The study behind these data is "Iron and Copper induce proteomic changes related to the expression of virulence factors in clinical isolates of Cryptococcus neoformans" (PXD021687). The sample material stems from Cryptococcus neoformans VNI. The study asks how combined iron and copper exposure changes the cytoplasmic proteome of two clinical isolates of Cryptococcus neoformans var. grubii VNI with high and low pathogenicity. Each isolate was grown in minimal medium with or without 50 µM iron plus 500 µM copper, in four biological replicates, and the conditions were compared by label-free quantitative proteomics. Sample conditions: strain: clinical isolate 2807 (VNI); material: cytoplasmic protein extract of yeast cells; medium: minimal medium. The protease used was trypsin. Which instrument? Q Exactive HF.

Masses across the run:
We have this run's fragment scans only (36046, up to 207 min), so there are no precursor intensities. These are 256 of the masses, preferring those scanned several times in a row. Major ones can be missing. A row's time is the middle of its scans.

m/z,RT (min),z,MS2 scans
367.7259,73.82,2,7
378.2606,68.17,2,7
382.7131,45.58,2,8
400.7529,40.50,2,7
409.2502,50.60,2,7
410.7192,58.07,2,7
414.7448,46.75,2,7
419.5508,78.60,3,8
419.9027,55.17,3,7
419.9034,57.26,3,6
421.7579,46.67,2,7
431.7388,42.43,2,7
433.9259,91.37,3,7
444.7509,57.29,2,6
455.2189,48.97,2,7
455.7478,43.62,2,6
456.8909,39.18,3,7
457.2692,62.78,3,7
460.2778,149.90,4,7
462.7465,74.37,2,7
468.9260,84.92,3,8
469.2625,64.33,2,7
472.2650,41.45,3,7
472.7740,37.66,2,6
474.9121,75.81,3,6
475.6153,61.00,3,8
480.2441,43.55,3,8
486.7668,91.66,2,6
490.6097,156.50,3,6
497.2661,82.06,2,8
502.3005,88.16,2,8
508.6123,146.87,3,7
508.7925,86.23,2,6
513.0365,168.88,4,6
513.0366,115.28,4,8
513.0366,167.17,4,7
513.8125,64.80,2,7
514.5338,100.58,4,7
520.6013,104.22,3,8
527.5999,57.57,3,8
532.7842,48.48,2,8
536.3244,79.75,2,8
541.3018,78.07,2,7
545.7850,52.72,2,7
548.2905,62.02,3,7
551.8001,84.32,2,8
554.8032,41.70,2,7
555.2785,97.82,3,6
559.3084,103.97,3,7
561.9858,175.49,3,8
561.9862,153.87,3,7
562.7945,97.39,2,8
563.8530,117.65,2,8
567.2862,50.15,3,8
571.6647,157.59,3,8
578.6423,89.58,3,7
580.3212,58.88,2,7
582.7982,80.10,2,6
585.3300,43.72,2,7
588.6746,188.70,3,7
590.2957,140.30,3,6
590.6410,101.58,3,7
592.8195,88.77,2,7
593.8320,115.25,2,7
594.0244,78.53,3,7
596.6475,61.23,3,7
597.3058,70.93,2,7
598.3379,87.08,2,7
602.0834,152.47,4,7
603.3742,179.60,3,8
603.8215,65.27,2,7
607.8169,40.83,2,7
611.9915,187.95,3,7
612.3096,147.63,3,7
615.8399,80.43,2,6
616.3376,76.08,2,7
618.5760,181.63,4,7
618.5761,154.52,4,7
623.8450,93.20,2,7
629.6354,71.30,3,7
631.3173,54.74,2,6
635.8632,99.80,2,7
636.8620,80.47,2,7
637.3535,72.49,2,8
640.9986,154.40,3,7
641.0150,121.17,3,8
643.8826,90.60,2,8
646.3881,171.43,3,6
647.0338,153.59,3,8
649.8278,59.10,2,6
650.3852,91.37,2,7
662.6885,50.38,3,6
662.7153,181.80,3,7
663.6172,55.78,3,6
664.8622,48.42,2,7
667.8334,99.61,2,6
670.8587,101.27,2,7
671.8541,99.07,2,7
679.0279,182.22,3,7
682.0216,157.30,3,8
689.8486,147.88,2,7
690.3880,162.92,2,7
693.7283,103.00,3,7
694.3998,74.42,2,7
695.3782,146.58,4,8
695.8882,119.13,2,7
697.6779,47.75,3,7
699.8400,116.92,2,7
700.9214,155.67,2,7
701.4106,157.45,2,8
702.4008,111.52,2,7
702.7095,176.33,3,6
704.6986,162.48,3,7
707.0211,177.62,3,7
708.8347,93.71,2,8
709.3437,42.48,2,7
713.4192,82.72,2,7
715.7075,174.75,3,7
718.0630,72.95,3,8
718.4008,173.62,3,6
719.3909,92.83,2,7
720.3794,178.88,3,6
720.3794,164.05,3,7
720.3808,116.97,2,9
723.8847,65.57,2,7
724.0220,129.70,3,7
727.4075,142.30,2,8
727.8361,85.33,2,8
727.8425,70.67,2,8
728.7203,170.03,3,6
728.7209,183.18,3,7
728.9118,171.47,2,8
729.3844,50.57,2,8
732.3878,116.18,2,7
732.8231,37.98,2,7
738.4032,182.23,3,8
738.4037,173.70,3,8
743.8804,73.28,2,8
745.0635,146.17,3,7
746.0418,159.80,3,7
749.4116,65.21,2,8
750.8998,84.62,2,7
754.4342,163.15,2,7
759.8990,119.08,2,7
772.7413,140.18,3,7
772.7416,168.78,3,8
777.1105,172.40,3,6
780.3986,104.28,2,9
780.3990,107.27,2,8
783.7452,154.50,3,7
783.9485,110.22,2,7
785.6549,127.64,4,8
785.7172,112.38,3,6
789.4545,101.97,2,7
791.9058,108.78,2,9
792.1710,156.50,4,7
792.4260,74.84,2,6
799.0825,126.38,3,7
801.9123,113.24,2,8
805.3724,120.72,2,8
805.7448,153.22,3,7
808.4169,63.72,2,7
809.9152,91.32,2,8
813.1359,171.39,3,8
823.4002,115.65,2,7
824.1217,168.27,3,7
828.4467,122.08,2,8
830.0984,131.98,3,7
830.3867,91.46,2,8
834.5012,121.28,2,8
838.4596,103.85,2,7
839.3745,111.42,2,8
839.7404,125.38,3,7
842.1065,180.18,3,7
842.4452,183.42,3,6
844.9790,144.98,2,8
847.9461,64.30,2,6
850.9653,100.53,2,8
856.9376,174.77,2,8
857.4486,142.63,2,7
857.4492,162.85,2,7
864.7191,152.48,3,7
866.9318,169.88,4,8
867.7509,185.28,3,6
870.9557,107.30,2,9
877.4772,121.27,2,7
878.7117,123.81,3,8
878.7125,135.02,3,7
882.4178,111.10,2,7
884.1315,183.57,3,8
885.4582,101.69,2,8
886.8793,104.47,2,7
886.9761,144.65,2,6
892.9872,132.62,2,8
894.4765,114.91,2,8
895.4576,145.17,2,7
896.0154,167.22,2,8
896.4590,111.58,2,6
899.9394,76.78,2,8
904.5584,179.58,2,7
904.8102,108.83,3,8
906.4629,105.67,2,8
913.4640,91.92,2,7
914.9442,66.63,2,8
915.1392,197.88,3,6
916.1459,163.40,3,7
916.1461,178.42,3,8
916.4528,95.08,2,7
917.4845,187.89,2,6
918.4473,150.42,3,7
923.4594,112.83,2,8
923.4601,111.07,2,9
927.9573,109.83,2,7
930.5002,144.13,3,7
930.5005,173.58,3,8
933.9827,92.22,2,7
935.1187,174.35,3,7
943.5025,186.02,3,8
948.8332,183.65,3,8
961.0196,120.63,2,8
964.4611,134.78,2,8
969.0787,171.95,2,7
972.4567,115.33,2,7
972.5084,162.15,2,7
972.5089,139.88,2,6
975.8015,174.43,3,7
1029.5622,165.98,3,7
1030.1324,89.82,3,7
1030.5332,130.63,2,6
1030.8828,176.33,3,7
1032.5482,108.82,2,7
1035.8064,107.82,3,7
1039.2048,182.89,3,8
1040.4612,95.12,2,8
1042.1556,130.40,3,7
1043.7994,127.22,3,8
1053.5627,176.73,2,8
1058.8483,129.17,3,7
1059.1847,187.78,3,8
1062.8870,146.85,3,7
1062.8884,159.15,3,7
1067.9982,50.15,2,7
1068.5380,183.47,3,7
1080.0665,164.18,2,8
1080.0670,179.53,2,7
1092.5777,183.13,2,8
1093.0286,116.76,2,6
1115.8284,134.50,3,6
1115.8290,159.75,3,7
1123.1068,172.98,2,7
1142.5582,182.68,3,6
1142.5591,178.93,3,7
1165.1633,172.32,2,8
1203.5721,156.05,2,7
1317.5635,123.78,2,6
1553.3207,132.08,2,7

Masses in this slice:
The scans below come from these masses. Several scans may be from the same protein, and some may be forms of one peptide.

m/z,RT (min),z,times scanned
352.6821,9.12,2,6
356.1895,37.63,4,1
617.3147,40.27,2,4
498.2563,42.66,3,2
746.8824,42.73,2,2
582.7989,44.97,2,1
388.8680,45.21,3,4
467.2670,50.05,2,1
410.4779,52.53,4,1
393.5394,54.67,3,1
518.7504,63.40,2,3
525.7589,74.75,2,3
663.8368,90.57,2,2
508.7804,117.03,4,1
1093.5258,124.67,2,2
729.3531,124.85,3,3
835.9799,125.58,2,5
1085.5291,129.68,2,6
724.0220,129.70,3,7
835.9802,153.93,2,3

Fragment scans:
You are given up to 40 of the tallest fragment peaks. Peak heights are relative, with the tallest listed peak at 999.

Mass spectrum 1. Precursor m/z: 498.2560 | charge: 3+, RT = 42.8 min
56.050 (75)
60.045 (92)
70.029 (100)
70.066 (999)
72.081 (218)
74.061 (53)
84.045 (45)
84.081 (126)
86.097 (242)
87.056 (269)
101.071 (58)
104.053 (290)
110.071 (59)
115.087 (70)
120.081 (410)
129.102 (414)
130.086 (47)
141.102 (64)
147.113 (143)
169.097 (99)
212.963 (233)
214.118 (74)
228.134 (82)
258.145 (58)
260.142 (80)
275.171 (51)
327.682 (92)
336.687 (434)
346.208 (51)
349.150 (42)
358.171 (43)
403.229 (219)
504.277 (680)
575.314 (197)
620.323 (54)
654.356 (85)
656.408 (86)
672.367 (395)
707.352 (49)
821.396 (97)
Fragment assignments: y1 147.113 | y1 2+ 74.061 | y2 275.171 | y3 346.208 | y4 403.229 | y5 504.277 | y6 575.314 | y7 672.367 | y7 2+ 336.687 | b2 260.142 | b5 620.323 | b6 707.352 | b7 821.396 | y1-H2O 129.102 | y1-NH3 130.086 | y2-NH3 258.145 | y7-H2O 654.356 | y7-H2O 2+ 327.682 | internal PA-CO 141.102 | internal PA 169.097 | internal VN 214.118 | internal NFS 349.150 | internal TGAQ 358.171 | immonium S 60.045 | immonium P 70.066 | immonium V 72.081 | immonium Q-NH3 84.045 | immonium K-NH3 84.081 | immonium N 87.056 | immonium Q 101.071 | immonium M 104.053 | immonium F 120.081
Best match: MKVNFSNPATGAQK
Confidence: secure
Protein: 40S ribosomal protein S6 (CNAG_01152, J9VL75)

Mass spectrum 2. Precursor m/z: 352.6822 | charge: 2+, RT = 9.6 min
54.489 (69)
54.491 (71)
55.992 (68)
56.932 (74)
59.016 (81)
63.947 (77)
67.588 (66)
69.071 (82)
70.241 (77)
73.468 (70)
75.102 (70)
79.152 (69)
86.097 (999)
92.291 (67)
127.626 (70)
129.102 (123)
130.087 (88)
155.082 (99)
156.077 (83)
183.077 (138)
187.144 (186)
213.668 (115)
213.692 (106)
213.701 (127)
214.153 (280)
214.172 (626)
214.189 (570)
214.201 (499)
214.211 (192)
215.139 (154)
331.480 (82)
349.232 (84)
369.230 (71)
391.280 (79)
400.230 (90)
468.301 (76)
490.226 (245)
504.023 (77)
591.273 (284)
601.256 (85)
Fragment assignments: y5 490.226 | y6 591.273 | b2 215.139 | y1-H2O 129.102 | y1-NH3 130.087 | a2 187.144 | immonium L/I 86.097
Best match: ITGGNDK
Confidence: probable
Protein: 40S ribosomal protein S6 (CNAG_01152, J9VL75)

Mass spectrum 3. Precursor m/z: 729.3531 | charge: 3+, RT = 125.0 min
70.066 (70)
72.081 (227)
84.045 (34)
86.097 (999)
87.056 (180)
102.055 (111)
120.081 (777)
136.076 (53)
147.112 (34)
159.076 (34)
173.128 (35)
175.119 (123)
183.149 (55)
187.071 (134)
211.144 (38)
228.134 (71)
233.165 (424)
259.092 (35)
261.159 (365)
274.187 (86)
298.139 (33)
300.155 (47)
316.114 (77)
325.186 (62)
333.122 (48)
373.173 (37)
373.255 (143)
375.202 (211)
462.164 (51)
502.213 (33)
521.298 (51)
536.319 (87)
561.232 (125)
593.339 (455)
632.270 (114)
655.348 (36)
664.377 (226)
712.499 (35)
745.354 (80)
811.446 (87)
Fragment assignments: y1 175.119 | y2 274.187 | y3 373.255 | y4 536.319 | y5 593.339 | y6 664.377 | y7 811.446 | b3 333.122 | b4 462.164 | b5 561.232 | b6 632.270 | b7 745.354 | internal GE-CO 159.076 | internal GE 187.071 | internal EE 259.092 | internal EVA 300.155 | internal GEE 316.114 | internal DSLG 373.173 | immonium V 72.081 | immonium E-H2O 84.045 | immonium L/I 86.097 | immonium E 102.055 | immonium F 120.081 | immonium Y 136.076
Best match: M(ox)GQEVAIDSLGEEFAGYVVR
Confidence: secure
Protein: 40S ribosomal protein S6 (CNAG_01152, J9VL75)

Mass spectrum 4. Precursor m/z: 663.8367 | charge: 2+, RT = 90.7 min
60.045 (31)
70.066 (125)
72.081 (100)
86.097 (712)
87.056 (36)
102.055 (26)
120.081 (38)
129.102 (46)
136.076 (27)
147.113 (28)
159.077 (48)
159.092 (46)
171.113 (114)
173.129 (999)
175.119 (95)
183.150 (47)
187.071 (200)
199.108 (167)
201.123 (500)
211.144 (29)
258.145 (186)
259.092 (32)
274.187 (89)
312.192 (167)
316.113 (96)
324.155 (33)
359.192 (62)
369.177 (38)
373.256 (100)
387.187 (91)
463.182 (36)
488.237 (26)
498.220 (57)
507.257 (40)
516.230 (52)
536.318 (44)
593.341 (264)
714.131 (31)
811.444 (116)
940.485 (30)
Compared with scan 3, the neutral mass is about 859.38 Da lighter. Shared peaks include that scan's y1, y2, y3, y4, y5 and y7.
Fragment assignments: y1 175.119 | y2 274.187 | y3 373.256 | y4 536.318 | y5 593.341 | y7 811.444 | y8 940.485 | b2 201.123 | b3 258.145 | b4 387.187 | b5 516.230 | b4-H2O 369.177 | b5-H2O 498.220 | a1 60.045 | a2 173.129 | a4 359.192 | a5 488.237 | internal GE-CO 159.077 | internal LG 171.113 | internal GE 187.071 | internal EE 259.092 | internal GEE 316.113 | internal GEEF 463.182 | immonium V 72.081 | immonium L/I 86.097 | immonium E 102.055 | immonium F 120.081 | immonium Y 136.076
Best match: SLGEEFAGYVVR
Confidence: secure
Protein: 40S ribosomal protein S6 (CNAG_01152, J9VL75)

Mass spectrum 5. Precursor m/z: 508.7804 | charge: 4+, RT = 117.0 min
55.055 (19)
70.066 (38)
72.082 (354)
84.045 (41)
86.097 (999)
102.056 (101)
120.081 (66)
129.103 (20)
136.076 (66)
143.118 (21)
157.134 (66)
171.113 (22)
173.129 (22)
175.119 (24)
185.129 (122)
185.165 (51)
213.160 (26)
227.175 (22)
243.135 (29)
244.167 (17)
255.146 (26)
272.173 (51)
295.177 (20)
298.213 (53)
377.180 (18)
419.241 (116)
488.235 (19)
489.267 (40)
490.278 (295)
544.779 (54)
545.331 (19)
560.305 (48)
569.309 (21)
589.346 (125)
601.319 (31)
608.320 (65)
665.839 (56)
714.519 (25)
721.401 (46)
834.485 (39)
Fragment assignments: none
Best match: no confident match

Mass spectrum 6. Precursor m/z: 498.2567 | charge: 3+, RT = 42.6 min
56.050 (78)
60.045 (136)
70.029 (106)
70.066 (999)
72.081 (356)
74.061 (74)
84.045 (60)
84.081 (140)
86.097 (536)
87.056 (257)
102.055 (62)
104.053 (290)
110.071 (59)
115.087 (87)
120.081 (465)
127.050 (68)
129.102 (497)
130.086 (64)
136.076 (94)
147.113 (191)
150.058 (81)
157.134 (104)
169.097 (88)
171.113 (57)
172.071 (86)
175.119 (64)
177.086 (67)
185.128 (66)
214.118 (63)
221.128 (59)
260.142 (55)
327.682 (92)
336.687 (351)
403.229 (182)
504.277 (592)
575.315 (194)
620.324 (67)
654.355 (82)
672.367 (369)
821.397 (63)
Same precursor as scan 1 and at about the same time. Recurring here: scan 1's b7, y1, y1 2+, y4, y5, y6, y7 and y7 2+.
Fragment assignments: y1 147.113 | y1 2+ 74.061 | y4 403.229 | y5 504.277 | y6 575.315 | y7 672.367 | y7 2+ 336.687 | b2 260.142 | b5 620.324 | b7 821.397 | y1-H2O 129.102 | y1-NH3 130.086 | y7-H2O 654.355 | y7-H2O 2+ 327.682 | internal PA 169.097 | internal VN 214.118 | immonium S 60.045 | immonium P 70.066 | immonium V 72.081 | immonium Q-NH3 84.045 | immonium K-NH3 84.081 | immonium N 87.056 | immonium M 104.053 | immonium F 120.081
Best match: MKVNFSNPATGAQK
Confidence: secure
Protein: 40S ribosomal protein S6 (CNAG_01152, J9VL75)

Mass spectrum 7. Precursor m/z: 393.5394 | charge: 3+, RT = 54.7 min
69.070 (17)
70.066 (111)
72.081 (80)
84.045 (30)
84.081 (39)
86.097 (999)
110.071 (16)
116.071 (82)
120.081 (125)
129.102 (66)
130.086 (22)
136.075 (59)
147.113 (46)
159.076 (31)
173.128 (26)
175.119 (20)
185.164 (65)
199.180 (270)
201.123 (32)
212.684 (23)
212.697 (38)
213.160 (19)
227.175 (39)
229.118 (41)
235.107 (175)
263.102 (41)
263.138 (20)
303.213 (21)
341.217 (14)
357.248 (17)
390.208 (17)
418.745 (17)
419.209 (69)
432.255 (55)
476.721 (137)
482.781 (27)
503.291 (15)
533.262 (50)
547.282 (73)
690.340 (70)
Fragment assignments: y1 147.113 | y2 303.213 | y3 432.255 | y4 547.282 | y5 690.340 | y6 2+ 419.209 | y7 2+ 476.721 | y8 2+ 533.262 | b2 227.175 | y1-H2O 129.102 | y1-NH3 130.086 | a2 199.180 | internal ID-CO 201.123 | internal ID 229.118 | internal DF-CO 235.107 | internal DF 263.102 | immonium E-H2O 84.045 | immonium K-NH3 84.081 | immonium L/I 86.097 | immonium F 120.081
Best match: LIDFE(me)DERK
Confidence: probable
Protein: 40S ribosomal protein S6 (CNAG_01152, J9VL75)

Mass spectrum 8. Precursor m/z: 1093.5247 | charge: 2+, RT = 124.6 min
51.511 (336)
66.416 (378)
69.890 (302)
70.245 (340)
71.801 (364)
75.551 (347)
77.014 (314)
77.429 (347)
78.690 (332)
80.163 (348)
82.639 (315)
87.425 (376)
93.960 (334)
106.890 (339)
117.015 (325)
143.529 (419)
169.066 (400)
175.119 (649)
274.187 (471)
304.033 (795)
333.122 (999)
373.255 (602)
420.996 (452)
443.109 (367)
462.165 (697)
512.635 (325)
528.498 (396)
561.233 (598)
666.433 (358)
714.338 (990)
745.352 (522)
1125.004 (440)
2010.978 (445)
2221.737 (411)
The same neutral mass as scan 3, at another charge and at about the same time. Recurring here: that scan's b3, b4, b5, b7, y1, y2 and y3.
Fragment assignments: y1 175.119 | y2 274.187 | y3 373.255 | b3 333.122 | b4 462.165 | b5 561.233 | b7 745.352
Best match: M(ox)GQEVAIDSLGEEFAGYVVR
Confidence: probable
Protein: 40S ribosomal protein S6 (CNAG_01152, J9VL75)

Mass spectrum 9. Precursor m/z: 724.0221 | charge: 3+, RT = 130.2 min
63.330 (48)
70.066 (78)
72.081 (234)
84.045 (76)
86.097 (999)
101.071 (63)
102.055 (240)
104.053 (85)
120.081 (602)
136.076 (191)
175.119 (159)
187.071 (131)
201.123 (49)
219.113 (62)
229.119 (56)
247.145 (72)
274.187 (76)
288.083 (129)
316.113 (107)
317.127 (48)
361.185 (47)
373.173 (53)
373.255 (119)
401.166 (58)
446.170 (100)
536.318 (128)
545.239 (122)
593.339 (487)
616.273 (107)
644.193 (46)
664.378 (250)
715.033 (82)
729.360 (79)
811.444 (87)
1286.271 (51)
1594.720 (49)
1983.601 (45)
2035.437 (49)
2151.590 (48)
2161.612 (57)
Compared with scan 8, this peptide measures about 15.99 Da lighter. The peaks in common include scan 8's y1, y2 and y3. Shifted by that mass: that scan's b3 to 317.127, b4 to 446.170, b5 to 545.239, b7 to 729.360.
Fragment assignments: y1 175.119 | y2 274.187 | y3 373.255 | y4 536.318 | y5 593.339 | y6 664.378 | y7 811.444 | b3 317.127 | b4 446.170 | b5 545.239 | b6 616.273 | b7 729.360 | internal GE 187.071 | internal SL 201.123 | internal FA 219.113 | internal EV 229.119 | internal GEE 316.113 | internal DSLG 373.173 | immonium V 72.081 | immonium E-H2O 84.045 | immonium L/I 86.097 | immonium Q 101.071 | immonium E 102.055 | immonium M 104.053 | immonium F 120.081 | immonium Y 136.076
Best match: MGQEVAIDSLGEEFAGYVVR
Confidence: secure
Protein: 40S ribosomal protein S6 (CNAG_01152, J9VL75)

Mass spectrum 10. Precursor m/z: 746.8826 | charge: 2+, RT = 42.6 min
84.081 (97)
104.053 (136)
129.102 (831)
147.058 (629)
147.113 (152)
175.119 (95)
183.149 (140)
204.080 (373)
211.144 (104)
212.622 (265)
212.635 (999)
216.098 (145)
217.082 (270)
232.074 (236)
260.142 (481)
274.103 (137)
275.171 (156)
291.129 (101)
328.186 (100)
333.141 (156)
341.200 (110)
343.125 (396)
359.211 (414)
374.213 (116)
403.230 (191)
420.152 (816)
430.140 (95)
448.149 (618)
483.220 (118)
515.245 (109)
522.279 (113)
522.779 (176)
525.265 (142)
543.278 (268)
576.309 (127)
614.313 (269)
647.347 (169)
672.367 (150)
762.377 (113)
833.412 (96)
The same neutral mass as scan 6, at another charge and at about the same time. Shared peaks include scan 6's b2, y1, y4 and y7.
Fragment assignments: y1 147.113 | y2 275.171 | y4 403.230 | y7 672.367 | b2 260.142 | b3 359.211 | y1-H2O 129.102 | b3-H2O 341.200 | immonium K-NH3 84.081 | immonium M 104.053
Best match: MKVNFSNPATGAQK
Confidence: probable
Protein: 40S ribosomal protein S6 (CNAG_01152, J9VL75)

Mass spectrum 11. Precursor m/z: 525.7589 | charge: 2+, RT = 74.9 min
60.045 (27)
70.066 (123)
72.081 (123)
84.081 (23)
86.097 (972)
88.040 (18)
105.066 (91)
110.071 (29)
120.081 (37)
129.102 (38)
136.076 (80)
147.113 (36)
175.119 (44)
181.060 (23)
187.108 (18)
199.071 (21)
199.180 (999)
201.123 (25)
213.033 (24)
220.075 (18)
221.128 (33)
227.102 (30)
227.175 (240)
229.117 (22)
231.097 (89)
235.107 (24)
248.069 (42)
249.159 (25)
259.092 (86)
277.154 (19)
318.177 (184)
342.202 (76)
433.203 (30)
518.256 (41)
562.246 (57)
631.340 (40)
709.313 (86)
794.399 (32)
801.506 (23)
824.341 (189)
Relative to scan 7, this peptide measures about 128.09 Da lighter. The peaks in common include that scan's b2. Moved by the same mass: that scan's y2 to 175.119 (y1 here), y5 to 562.246 (y4 here).
Fragment assignments: y1 175.119 | y2 318.177 | y3 433.203 | y4 562.246 | y5 709.313 | y6 824.341 | b2 227.175 | b3 342.202 | a2 199.180 | internal ID-CO 201.123 | internal ID 229.117 | internal DE(me)-CO 231.097 | internal DE(me) 259.092 | immonium L/I 86.097 | immonium D 88.040 | immonium F 120.081
Best match: LIDFEDE(me)R
Confidence: probable
Protein: 40S ribosomal protein S6 (CNAG_01152, J9VL75)

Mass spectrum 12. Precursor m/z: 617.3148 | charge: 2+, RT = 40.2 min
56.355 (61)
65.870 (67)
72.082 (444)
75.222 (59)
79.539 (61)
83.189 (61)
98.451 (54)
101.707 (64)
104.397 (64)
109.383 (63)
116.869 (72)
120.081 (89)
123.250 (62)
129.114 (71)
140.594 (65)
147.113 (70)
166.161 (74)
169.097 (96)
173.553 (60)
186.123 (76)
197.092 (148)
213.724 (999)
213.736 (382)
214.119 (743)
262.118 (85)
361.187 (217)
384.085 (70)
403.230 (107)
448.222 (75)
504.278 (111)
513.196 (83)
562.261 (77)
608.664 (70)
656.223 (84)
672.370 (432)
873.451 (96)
Compared with scan 1, the neutral mass is about 259.13 Da lighter. Shared peaks include that scan's y1, y4, y5 and y7. Moved by the same mass: scan 1's b5 to 361.187 (b3 here), b6 to 448.222 (b4 here), b7 to 562.261 (b5 here).
Fragment assignments: y1 147.113 | y4 403.230 | y5 504.278 | y7 672.370 | y9 873.451 | b2 214.119 | b3 361.187 | b4 448.222 | b5 562.261 | b2-NH3 197.092 | a2 186.123 | internal PA 169.097 | internal NF 262.118 | immonium V 72.082 | immonium F 120.081
Best match: VNFSNPATGAQK
Confidence: secure
Protein: 40S ribosomal protein S6 (CNAG_01152, J9VL75)

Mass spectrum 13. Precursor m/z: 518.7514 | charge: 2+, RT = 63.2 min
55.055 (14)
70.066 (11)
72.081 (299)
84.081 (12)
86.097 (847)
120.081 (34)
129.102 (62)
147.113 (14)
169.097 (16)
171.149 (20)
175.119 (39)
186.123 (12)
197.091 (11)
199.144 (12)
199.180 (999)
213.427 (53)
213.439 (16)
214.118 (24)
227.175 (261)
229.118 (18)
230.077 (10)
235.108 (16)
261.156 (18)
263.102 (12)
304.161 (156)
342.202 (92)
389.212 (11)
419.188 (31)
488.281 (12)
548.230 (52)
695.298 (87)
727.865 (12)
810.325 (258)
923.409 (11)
Compared with scan 11, this peptide measures about 14.02 Da lighter. Recurring here: scan 11's b2, b3 and y1. Shifted by that mass: that scan's y2 to 304.161, y3 to 419.188, y4 to 548.230, y5 to 695.298, y6 to 810.325.
Fragment assignments: y1 175.119 | y2 304.161 | y3 419.188 | y4 548.230 | y5 695.298 | y6 810.325 | y7 923.409 | b2 227.175 | b3 342.202 | a2 199.180 | internal ID 229.118 | internal DF-CO 235.108 | internal DF 263.102 | immonium L/I 86.097 | immonium F 120.081
Best match: LIDFEDER
Confidence: secure
Protein: 40S ribosomal protein S6 (CNAG_01152, J9VL75)

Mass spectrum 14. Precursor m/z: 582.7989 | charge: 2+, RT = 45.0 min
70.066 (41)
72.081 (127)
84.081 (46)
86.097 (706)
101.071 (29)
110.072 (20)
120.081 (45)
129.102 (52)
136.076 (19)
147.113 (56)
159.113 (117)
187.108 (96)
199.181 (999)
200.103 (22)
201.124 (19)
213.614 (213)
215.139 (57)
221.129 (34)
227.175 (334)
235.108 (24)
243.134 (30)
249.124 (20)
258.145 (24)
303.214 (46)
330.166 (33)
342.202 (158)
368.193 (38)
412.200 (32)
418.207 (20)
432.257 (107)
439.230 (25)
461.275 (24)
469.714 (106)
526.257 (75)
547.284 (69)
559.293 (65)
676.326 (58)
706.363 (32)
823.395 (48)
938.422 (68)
Compared with scan 7, the neutral mass is about 14.01 Da lighter. Recurring here: scan 7's b2, y1, y2, y3 and y4. Shifted by that mass, divided by the ion's charge: scan 7's y5 to 676.326, y6 2+ to 412.200, y7 2+ to 469.714, y8 2+ to 526.257.
Fragment assignments: y1 147.113 | y2 303.214 | y3 432.257 | y4 547.284 | y5 676.326 | y6 823.395 | y6 2+ 412.200 | y7 938.422 | y7 2+ 469.714 | y8 2+ 526.257 | b2 227.175 | b3 342.202 | y1-H2O 129.102 | a2 199.181 | immonium K-NH3 84.081 | immonium L/I 86.097 | immonium F 120.081
Best match: LIDFEDERK
Confidence: secure
Protein: 40S ribosomal protein S6 (CNAG_01152, J9VL75)

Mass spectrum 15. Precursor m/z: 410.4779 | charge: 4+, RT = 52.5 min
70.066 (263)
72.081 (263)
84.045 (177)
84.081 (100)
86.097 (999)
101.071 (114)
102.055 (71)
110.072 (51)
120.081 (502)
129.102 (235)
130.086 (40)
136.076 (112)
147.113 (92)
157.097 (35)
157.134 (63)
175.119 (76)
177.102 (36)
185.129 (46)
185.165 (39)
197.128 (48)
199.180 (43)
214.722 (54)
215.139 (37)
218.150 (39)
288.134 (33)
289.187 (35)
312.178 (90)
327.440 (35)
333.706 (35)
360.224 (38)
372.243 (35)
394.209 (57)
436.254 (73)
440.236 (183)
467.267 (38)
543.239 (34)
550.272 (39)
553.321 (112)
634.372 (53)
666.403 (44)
Fragment assignments: y1 175.119 | y2 312.178 | y3 440.236 | y4 553.321 | y5 666.403 | y5 2+ 333.706 | y9 3+ 360.224 | y11 3+ 436.254 | y11 4+ 327.440 | y8-NH3 2+ 467.267 | b5-H2O 543.239 | a1 101.071 | internal GV-CO 129.102 | internal GV 157.097 | immonium P 70.066 | immonium V 72.081 | immonium Q-NH3 84.045 | immonium K-NH3 84.081 | immonium L/I 86.097 | immonium H 110.072 | immonium F 120.081
Best match: QGFPMKQGVLLQHR
Confidence: secure
Protein: 40S ribosomal protein S6 (CNAG_01152, J9VL75)

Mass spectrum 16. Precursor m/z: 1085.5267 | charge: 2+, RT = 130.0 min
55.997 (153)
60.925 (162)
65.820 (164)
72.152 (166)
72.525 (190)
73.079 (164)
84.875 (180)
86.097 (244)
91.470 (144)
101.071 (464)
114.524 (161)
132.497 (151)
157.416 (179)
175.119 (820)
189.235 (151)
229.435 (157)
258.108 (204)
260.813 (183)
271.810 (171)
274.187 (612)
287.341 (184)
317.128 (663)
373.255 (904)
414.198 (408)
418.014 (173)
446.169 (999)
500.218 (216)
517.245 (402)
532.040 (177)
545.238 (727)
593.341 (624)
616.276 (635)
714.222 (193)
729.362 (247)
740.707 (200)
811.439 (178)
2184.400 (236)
Same neutral mass as scan 9, at another charge and at about the same time. The peaks in common include scan 9's b5, b6, b7, y1, y2, y3, y5 and y7.
Fragment assignments: y1 175.119 | y2 274.187 | y3 373.255 | y5 593.341 | y7 811.439 | b3 317.128 | b4 446.169 | b5 545.238 | b6 616.276 | b7 729.362 | a5 517.245 | internal QE 258.108 | internal GQEV 414.198 | immonium L/I 86.097 | immonium Q 101.071
Best match: MGQEVAIDSLGEEFAGYVVR
Confidence: secure
Protein: 40S ribosomal protein S6 (CNAG_01152, J9VL75)

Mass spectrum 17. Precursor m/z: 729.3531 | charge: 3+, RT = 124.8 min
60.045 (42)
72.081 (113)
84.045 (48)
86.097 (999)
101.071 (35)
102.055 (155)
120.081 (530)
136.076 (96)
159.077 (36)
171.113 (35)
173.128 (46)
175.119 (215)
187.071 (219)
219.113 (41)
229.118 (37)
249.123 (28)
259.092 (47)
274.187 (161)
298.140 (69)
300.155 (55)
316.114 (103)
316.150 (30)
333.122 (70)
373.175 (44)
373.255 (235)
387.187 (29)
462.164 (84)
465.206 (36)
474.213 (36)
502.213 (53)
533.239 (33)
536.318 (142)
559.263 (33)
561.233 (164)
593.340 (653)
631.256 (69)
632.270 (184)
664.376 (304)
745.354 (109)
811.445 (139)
The same precursor as scan 3 and at about the same time. The peaks in common include that scan's b7, y1, y2, y3, y4, y5, y6 and y7.
Fragment assignments: y1 175.119 | y2 274.187 | y3 373.255 | y4 536.318 | y5 593.340 | y6 664.376 | y7 811.445 | b3 333.122 | b4 462.164 | b5 561.233 | b6 632.270 | b7 745.354 | a5 533.239 | internal GE-CO 159.077 | internal VA 171.113 | internal GE 187.071 | internal FA 219.113 | internal EV 229.118 | internal EE 259.092 | internal IDS-H2O 298.140 | internal EVA 300.155 | internal GEE 316.114 | internal IDS 316.150 | internal AIDS 387.187 | immonium S 60.045 | immonium V 72.081 | immonium E-H2O 84.045 | immonium L/I 86.097 | immonium Q 101.071 | immonium E 102.055 | immonium F 120.081 | immonium Y 136.076
Best match: M(ox)GQEVAIDSLGEEFAGYVVR
Confidence: secure
Protein: 40S ribosomal protein S6 (CNAG_01152, J9VL75)

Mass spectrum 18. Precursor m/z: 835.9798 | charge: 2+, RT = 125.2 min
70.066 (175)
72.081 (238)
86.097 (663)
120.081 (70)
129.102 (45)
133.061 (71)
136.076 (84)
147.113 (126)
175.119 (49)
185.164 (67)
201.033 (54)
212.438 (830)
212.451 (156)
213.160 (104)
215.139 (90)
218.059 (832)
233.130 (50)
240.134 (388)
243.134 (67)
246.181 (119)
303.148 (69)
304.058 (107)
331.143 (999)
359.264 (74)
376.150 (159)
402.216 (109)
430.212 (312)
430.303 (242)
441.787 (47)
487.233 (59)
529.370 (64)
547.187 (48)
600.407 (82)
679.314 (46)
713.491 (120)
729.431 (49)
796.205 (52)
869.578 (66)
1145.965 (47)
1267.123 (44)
Fragment assignments: y1 147.113 | y2 246.181 | y3 359.264 | y4 430.303 | y5 529.370 | y6 600.407 | y7 713.491 | y9 869.578 | b2 218.059 | b3 331.143 | b4 430.212 | b5 487.233 | y1-H2O 129.102 | a3 303.148 | a4 402.216 | internal IV-CO 185.164 | internal IV 213.160 | immonium V 72.081 | immonium L/I 86.097
Best match: GC(cam)IVGSDIGVLAVAIVK
Confidence: secure
Protein: 40S ribosomal protein S6 (CNAG_01152, J9VL75)

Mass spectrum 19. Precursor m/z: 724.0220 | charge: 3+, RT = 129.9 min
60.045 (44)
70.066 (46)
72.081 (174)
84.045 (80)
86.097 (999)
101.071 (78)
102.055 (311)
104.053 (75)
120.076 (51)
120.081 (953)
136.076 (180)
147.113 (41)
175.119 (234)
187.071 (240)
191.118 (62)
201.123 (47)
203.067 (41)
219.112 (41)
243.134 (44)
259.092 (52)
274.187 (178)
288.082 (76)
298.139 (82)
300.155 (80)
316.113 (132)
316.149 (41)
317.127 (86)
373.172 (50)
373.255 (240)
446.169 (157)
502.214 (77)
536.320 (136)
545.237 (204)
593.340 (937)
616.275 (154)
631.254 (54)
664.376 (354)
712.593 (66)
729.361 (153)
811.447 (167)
The same precursor as scan 9 and at about the same time. Recurring here: scan 9's b7, y1, y2, y3, y4, y5, y6 and y7.
Fragment assignments: y1 175.119 | y2 274.187 | y3 373.255 | y4 536.320 | y5 593.340 | y6 664.376 | y7 811.447 | b3 317.127 | b4 446.169 | b5 545.237 | b6 616.275 | b7 729.361 | internal GE 187.071 | internal FA-CO 191.118 | internal SL 201.123 | internal DS 203.067 | internal FA 219.112 | internal EE 259.092 | internal IDS-H2O 298.139 | internal EVA 300.155 | internal GEE 316.113 | internal IDS 316.149 | internal DSLG 373.172 | immonium S 60.045 | immonium V 72.081 | immonium E-H2O 84.045 | immonium L/I 86.097 | immonium Q 101.071 | immonium E 102.055 | immonium M 104.053 | immonium F 120.081 | immonium Y 136.076
Best match: MGQEVAIDSLGEEFAGYVVR
Confidence: secure
Protein: 40S ribosomal protein S6 (CNAG_01152, J9VL75)

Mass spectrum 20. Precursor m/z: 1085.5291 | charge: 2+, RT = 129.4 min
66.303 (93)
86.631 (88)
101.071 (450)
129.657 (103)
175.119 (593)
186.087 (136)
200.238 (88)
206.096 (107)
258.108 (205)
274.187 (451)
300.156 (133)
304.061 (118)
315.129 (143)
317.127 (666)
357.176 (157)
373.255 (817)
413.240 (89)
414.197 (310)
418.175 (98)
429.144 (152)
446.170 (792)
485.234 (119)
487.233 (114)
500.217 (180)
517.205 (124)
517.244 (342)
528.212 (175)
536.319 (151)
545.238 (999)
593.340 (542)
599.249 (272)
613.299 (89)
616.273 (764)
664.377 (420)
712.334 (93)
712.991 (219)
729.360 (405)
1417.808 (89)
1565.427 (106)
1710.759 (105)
Same neutral mass as scan 19, in a different charge state. The peaks in common include that scan's b6, b7, y1, y2, y3, y4, y5 and y6.
Fragment assignments: y1 175.119 | y2 274.187 | y3 373.255 | y4 536.319 | y5 593.340 | y6 664.377 | b3 317.127 | b4 446.170 | b5 545.238 | b6 616.273 | b7 729.360 | b4-NH3 429.144 | b5-NH3 528.212 | b6-NH3 599.249 | b7-NH3 712.334 | a4 418.175 | a5 517.244 | internal GQ 186.087 | internal QE 258.108 | internal EVA 300.156 | internal GQE 315.129 | internal QEV 357.176 | internal EVAI 413.240 | internal GQEV 414.197 | immonium Q 101.071
Best match: MGQEVAIDSLGEEFAGYVVR
Confidence: secure
Protein: 40S ribosomal protein S6 (CNAG_01152, J9VL75)

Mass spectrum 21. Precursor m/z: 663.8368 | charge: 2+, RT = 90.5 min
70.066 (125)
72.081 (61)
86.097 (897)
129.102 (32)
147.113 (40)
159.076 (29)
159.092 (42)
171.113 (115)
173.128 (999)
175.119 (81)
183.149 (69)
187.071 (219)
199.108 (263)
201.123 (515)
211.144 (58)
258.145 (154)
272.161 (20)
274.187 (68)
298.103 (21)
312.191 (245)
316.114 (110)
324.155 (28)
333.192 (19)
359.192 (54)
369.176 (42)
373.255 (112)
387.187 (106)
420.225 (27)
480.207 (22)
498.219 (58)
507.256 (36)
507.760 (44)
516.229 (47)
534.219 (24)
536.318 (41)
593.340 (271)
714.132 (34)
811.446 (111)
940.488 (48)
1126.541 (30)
Same precursor as scan 4 and at about the same time. Shared peaks include that scan's b5, y1, y2, y3, y4, y5, y7 and y8.
Fragment assignments: y1 175.119 | y2 274.187 | y3 373.255 | y4 536.318 | y5 593.340 | y7 811.446 | y8 940.488 | b2 201.123 | b3 258.145 | b4 387.187 | b5 516.229 | b4-H2O 369.176 | b5-H2O 498.219 | a2 173.128 | a4 359.192 | internal GE-CO 159.076 | internal LG 171.113 | internal GE 187.071 | internal GEE-H2O 298.103 | internal GEE 316.114 | immonium V 72.081 | immonium L/I 86.097
Best match: SLGEEFAGYVVR
Confidence: secure
Protein: 40S ribosomal protein S6 (CNAG_01152, J9VL75)

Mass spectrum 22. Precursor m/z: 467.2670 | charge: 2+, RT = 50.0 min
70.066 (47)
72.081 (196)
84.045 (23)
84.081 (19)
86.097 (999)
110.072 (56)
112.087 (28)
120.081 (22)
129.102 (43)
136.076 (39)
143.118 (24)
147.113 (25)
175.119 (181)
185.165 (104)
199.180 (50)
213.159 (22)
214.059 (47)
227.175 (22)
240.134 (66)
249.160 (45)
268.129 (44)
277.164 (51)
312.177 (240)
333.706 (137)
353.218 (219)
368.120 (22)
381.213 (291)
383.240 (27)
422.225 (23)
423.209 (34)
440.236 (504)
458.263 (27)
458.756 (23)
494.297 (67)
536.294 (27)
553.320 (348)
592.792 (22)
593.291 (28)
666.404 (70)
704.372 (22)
Compared with scan 15, the neutral mass is about 705.36 Da lighter. Shared peaks include that scan's y1, y2, y3, y4, y5 and y5 2+.
Fragment assignments: y1 175.119 | y2 312.177 | y3 440.236 | y4 553.320 | y4 2+ 277.164 | y5 666.404 | y5 2+ 333.706 | y6 2+ 383.240 | b3 268.129 | b4 381.213 | b5 494.297 | y3-H2O 422.225 | y3-NH3 423.209 | y4-NH3 536.294 | a1 84.045 | a3 240.134 | a4 353.218 | precursor-H2O 2+ 458.263 | precursor-NH3 2+ 458.756 | internal VL-CO 185.165 | internal LL-CO 199.180 | internal VL 213.159 | internal LL 227.175 | immonium V 72.081 | immonium L/I 86.097 | immonium H 110.072 | immonium R-NH3 112.087
Best match: (pyro)-QGVLLQHR
Confidence: secure
Protein: 40S ribosomal protein S6 (CNAG_01152, J9VL75)

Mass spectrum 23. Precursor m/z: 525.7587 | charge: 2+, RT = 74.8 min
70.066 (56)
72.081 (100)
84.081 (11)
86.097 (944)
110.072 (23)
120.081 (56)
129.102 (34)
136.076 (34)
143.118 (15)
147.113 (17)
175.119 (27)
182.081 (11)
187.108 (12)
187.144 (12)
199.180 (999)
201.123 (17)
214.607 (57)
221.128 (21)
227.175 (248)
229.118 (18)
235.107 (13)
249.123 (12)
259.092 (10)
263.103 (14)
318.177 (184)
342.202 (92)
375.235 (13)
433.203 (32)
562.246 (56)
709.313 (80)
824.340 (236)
Same precursor as scan 11 and at about the same time. Shared peaks include scan 11's b2, b3, y1, y2, y3, y4, y5 and y6.
Fragment assignments: y1 175.119 | y2 318.177 | y3 433.203 | y4 562.246 | y5 709.313 | y6 824.340 | b2 227.175 | b3 342.202 | a2 199.180 | internal ID-CO 201.123 | internal ID 229.118 | internal DF-CO 235.107 | internal DE(me) 259.092 | internal DF 263.103 | immonium L/I 86.097 | immonium F 120.081
Best match: LIDFEDE(me)R
Confidence: probable
Protein: 40S ribosomal protein S6 (CNAG_01152, J9VL75)

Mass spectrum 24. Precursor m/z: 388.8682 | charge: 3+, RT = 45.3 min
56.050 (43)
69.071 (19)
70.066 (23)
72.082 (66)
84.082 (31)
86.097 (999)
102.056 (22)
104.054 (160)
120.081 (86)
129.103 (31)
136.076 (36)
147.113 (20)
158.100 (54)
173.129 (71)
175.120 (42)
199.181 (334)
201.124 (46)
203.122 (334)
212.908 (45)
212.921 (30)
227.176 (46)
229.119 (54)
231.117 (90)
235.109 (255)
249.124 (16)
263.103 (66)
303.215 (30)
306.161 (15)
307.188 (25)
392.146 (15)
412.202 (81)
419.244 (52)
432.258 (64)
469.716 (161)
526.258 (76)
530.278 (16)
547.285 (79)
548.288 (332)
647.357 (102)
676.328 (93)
Same neutral mass as scan 14, in a different charge state and at about the same time. The peaks in common include scan 14's y1, y2, y3, y4, y5, y6 2+, y7 2+ and y8 2+.
Fragment assignments: y1 147.113 | y2 303.215 | y3 432.258 | y4 547.285 | y5 676.328 | y6 2+ 412.202 | y7 2+ 469.716 | y8 2+ 526.258 | b2 227.176 | y1-H2O 129.103 | a2 199.181 | internal ID-CO 201.124 | internal ID 229.119 | internal DF-CO 235.109 | internal DF 263.103 | internal DFE 392.146 | immonium K-NH3 84.082 | immonium L/I 86.097 | immonium E 102.056 | immonium F 120.081
Best match: LIDFEDERK
Confidence: secure
Protein: 40S ribosomal protein S6 (CNAG_01152, J9VL75)

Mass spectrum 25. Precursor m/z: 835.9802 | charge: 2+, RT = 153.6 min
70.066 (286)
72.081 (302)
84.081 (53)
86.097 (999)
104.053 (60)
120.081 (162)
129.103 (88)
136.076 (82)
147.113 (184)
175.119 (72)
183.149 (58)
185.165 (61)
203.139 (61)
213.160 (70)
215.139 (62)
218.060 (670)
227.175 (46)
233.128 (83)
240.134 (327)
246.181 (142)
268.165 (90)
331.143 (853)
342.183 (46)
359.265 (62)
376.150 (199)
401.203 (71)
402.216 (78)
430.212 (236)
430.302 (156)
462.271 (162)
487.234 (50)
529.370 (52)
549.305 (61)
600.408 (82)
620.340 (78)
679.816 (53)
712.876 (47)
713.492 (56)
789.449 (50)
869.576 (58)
The same precursor as scan 18, but 28 min later. Shared peaks include that scan's y1, y2, y3, y4, y5, y6, y7 and y9.
Fragment assignments: y1 147.113 | y2 246.181 | y3 359.265 | y4 430.302 | y5 529.370 | y6 600.408 | y7 713.492 | y9 869.576 | b2 218.060 | b3 331.143 | b4 430.212 | b5 487.234 | y1-H2O 129.103 | a4 402.216 | internal IV-CO 185.165 | internal IV 213.160 | immonium V 72.081 | immonium K-NH3 84.081 | immonium L/I 86.097
Best match: GC(cam)IVGSDIGVLAVAIVK
Confidence: secure
Protein: 40S ribosomal protein S6 (CNAG_01152, J9VL75)

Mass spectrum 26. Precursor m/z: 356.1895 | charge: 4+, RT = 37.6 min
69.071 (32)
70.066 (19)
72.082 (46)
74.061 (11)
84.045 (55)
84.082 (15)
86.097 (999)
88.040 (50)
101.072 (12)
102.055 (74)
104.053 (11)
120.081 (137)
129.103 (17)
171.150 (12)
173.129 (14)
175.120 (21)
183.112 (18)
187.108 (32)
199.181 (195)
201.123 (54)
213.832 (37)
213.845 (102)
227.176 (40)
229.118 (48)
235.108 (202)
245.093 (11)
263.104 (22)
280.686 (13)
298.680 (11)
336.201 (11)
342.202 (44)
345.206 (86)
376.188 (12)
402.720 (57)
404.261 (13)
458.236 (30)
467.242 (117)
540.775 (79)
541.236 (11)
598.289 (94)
Compared with scan 14, this peptide measures about 257.15 Da heavier. The peaks in common include scan 14's b2 and b3. Moved by the same mass, divided by the ion's charge: scan 14's y1 to 404.261 (y3 here), y6 2+ to 540.775 (y8 2+ here), y7 2+ to 598.289 (y9 2+ here).
Fragment assignments: y1 175.120 | y3 404.261 | y4 2+ 280.686 | y5 2+ 345.206 | y6 2+ 402.720 | y7 2+ 467.242 | y8 2+ 540.775 | y9 2+ 598.289 | b2 227.176 | b3 342.202 | y5-H2O 2+ 336.201 | y7-H2O 2+ 458.236 | a2 199.181 | internal ID-CO 201.123 | internal ID 229.118 | internal DF-CO 235.108 | internal DF 263.104 | internal IDF 376.188 | immonium T 74.061 | immonium E-H2O 84.045 | immonium K-NH3 84.082 | immonium L/I 86.097 | immonium D 88.040 | immonium E 102.055 | immonium F 120.081
Best match: LIDFEDERKTR
Confidence: secure
Protein: 40S ribosomal protein S6 (CNAG_01152, J9VL75)

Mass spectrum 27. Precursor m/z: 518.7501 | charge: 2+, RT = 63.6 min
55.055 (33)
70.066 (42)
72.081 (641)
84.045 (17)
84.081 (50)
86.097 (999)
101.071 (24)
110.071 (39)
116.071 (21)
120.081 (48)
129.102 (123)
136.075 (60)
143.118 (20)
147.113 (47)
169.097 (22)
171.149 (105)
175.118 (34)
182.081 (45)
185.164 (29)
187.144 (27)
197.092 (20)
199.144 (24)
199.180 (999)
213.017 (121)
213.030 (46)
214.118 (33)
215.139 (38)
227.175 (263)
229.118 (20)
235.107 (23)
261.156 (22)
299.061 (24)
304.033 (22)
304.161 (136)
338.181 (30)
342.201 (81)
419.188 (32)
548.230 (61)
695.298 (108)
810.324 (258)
The same precursor as scan 13 and at about the same time. Shared peaks include scan 13's b2, b3, y1, y2, y3, y4, y5 and y6.
Fragment assignments: y1 175.118 | y2 304.161 | y3 419.188 | y4 548.230 | y5 695.298 | y6 810.324 | b2 227.175 | b3 342.201 | a2 199.180 | internal ID 229.118 | immonium E-H2O 84.045 | immonium L/I 86.097 | immonium F 120.081
Best match: LIDFEDER
Confidence: secure
Protein: 40S ribosomal protein S6 (CNAG_01152, J9VL75)

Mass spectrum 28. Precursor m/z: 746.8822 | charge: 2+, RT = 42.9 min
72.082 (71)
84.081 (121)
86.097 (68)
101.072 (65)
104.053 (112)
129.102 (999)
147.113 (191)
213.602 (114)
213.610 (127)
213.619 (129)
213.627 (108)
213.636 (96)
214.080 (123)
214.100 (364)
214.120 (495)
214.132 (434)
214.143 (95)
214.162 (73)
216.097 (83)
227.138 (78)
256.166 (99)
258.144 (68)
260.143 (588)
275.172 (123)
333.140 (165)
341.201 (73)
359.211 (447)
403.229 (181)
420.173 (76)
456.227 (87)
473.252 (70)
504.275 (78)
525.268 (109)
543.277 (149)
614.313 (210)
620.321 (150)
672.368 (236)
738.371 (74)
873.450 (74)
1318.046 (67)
The same precursor as scan 10 and at about the same time. The peaks in common include scan 10's b2, b3, y1, y2, y4 and y7.
Fragment assignments: y1 147.113 | y2 275.172 | y4 403.229 | y5 504.275 | y7 672.368 | y9 873.450 | b2 260.143 | b3 359.211 | b4 473.252 | b5 620.321 | y1-H2O 129.102 | y2-NH3 258.144 | b3-H2O 341.201 | b4-NH3 456.227 | precursor-NH3 2+ 738.371 | immonium V 72.082 | immonium K-NH3 84.081 | immonium Q 101.072 | immonium M 104.053
Best match: MKVNFSNPATGAQK
Confidence: secure
Protein: 40S ribosomal protein S6 (CNAG_01152, J9VL75)

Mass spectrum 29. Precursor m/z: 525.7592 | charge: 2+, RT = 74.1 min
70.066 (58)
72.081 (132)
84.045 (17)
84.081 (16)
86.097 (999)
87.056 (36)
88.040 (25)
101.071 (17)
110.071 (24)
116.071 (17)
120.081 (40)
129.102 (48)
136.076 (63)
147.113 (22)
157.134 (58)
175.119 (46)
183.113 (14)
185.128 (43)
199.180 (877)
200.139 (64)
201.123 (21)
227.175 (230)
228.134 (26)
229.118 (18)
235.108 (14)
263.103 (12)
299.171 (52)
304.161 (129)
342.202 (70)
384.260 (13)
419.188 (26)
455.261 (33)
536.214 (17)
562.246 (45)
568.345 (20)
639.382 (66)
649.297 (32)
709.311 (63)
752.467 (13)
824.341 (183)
The same precursor as scan 11. A modification may sit on another residue here, which would move the fragments between the two sites. The peaks in common include scan 11's b2, b3, y1, y4, y5 and y6.
Fragment assignments: y1 175.119 | y2 304.161 | y3 419.188 | y4 562.246 | y5 709.311 | y6 824.341 | b2 227.175 | b3 342.202 | a2 199.180 | internal ID-CO 201.123 | internal ID 229.118 | internal DF-CO 235.108 | internal DF 263.103 | immonium E-H2O 84.045 | immonium L/I 86.097 | immonium D 88.040 | immonium F 120.081
Best match: LIDFE(me)DER
Confidence: probable
Protein: 40S ribosomal protein S6 (CNAG_01152, J9VL75)

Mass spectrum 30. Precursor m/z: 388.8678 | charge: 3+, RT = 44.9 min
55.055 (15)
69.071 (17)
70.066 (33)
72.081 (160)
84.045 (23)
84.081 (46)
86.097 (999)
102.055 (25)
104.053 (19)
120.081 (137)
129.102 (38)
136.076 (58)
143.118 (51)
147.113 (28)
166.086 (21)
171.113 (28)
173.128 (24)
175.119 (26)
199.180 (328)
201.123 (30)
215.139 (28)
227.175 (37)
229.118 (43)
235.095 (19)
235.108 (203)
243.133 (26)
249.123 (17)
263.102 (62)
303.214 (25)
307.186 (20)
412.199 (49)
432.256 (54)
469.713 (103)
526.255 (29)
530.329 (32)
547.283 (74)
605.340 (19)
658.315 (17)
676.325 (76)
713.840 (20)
Same precursor as scan 24 and at about the same time. The peaks in common include that scan's y1, y2, y3, y4, y5, y6 2+, y7 2+ and y8 2+.
Fragment assignments: y1 147.113 | y2 303.214 | y3 432.256 | y4 547.283 | y5 676.325 | y6 2+ 412.199 | y7 2+ 469.713 | y8 2+ 526.255 | b2 227.175 | y1-H2O 129.102 | y5-H2O 658.315 | a2 199.180 | internal ID-CO 201.123 | internal ID 229.118 | internal DF-CO 235.108 | internal DF 263.102 | immonium E-H2O 84.045 | immonium K-NH3 84.081 | immonium L/I 86.097 | immonium E 102.055 | immonium F 120.081
Best match: LIDFEDERK
Confidence: secure
Protein: 40S ribosomal protein S6 (CNAG_01152, J9VL75)

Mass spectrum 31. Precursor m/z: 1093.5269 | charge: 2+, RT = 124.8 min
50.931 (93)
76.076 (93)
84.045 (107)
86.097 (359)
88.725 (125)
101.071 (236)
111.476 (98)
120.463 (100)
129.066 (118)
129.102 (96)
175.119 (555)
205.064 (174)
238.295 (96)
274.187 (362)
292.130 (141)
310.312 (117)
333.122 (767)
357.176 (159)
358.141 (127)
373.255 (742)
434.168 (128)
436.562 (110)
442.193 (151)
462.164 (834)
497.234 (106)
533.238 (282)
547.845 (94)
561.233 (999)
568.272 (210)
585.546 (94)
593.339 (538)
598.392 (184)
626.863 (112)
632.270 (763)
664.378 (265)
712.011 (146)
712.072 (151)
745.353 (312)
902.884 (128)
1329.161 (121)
Same neutral mass as scan 3, at another charge and at about the same time. Recurring here: that scan's b5, b6, b7, y1, y2, y3, y5 and y6.
Fragment assignments: y1 175.119 | y2 274.187 | y3 373.255 | y5 593.339 | y6 664.378 | b2 205.064 | b3 333.122 | b4 462.164 | b5 561.233 | b6 632.270 | b7 745.353 | b5-CH4SO 497.234 | b6-CH4SO 568.272 | a4 434.168 | a5 533.238 | internal AG 129.066 | internal AGY 292.130 | internal QEV 357.176 | immonium E-H2O 84.045 | immonium L/I 86.097 | immonium Q 101.071
Best match: M(ox)GQEVAIDSLGEEFAGYVVR
Confidence: secure
Protein: 40S ribosomal protein S6 (CNAG_01152, J9VL75)

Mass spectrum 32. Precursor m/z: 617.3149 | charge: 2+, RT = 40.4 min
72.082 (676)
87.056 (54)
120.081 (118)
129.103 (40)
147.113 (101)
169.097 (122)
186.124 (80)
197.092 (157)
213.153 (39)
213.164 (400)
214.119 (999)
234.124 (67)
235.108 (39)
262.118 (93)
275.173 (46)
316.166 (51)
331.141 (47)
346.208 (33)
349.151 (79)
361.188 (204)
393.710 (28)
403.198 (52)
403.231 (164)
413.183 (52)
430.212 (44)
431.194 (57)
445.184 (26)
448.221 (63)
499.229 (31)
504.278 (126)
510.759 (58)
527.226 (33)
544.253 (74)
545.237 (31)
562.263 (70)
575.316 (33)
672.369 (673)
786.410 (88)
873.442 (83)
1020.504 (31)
The same precursor as scan 12 and at about the same time. The peaks in common include that scan's b3, b4, b5, y1, y4, y5, y7 and y9.
Fragment assignments: y1 147.113 | y2 275.173 | y3 346.208 | y4 403.231 | y5 504.278 | y6 575.316 | y7 672.369 | y8 786.410 | y8 2+ 393.710 | y9 873.442 | y10 1020.504 | y10 2+ 510.759 | b2 214.119 | b3 361.188 | b4 448.221 | b5 562.263 | y1-H2O 129.103 | b2-NH3 197.092 | b4-H2O 430.212 | b4-NH3 431.194 | b5-H2O 544.253 | b5-NH3 545.237 | a2 186.124 | internal PA 169.097 | internal NF-CO 234.124 | internal FS 235.108 | internal NF 262.118 | internal NFS-H2O 331.141 | internal NFS 349.151 | immonium V 72.082 | immonium N 87.056 | immonium F 120.081
Best match: VNFSNPATGAQK
Confidence: secure
Protein: 40S ribosomal protein S6 (CNAG_01152, J9VL75)

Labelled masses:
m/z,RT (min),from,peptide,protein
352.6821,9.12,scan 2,ITGGNDK,40S ribosomal protein S6 (J9VL75)
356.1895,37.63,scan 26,LIDFEDERKTR,40S ribosomal protein S6 (J9VL75)
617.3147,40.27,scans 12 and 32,VNFSNPATGAQK,40S ribosomal protein S6 (J9VL75)
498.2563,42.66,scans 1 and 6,MKVNFSNPATGAQK,40S ribosomal protein S6 (J9VL75)
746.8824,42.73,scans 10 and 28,MKVNFSNPATGAQK,40S ribosomal protein S6 (J9VL75)
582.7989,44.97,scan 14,LIDFEDERK,40S ribosomal protein S6 (J9VL75)
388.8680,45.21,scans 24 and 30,LIDFEDERK,40S ribosomal protein S6 (J9VL75)
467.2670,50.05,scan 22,(pyro)-QGVLLQHR,40S ribosomal protein S6 (J9VL75)
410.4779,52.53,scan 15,QGFPMKQGVLLQHR,40S ribosomal protein S6 (J9VL75)
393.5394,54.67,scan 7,LIDFE(me)DERK,40S ribosomal protein S6 (J9VL75)
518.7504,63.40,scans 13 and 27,LIDFEDER,40S ribosomal protein S6 (J9VL75)
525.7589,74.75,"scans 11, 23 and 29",LIDFEDE(me)R,40S ribosomal protein S6 (J9VL75)
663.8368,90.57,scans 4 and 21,SLGEEFAGYVVR,40S ribosomal protein S6 (J9VL75)
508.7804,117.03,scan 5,unassigned,-
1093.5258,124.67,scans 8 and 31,M(ox)GQEVAIDSLGEEFAGYVVR,40S ribosomal protein S6 (J9VL75)
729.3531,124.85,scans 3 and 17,M(ox)GQEVAIDSLGEEFAGYVVR,40S ribosomal protein S6 (J9VL75)
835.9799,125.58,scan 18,GC(cam)IVGSDIGVLAVAIVK,40S ribosomal protein S6 (J9VL75)
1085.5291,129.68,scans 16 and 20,MGQEVAIDSLGEEFAGYVVR,40S ribosomal protein S6 (J9VL75)
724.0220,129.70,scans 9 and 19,MGQEVAIDSLGEEFAGYVVR,40S ribosomal protein S6 (J9VL75)
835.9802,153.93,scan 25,GC(cam)IVGSDIGVLAVAIVK,40S ribosomal protein S6 (J9VL75)

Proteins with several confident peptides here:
- Scans 1, 2, 3, 4, 6, 7, 8, 9, 10, 11, 12, 13, 14, 15, 16, 17, 18, 19, 20, 21, 22, 23, 24, 25, 26, 27, 28, 29, 30, 31 and 32: 11 peptides of 40S ribosomal protein S6 (CNAG_01152, J9VL75). These scans cover residues 1-25, 32-72 and 99-115 of its 237 residues.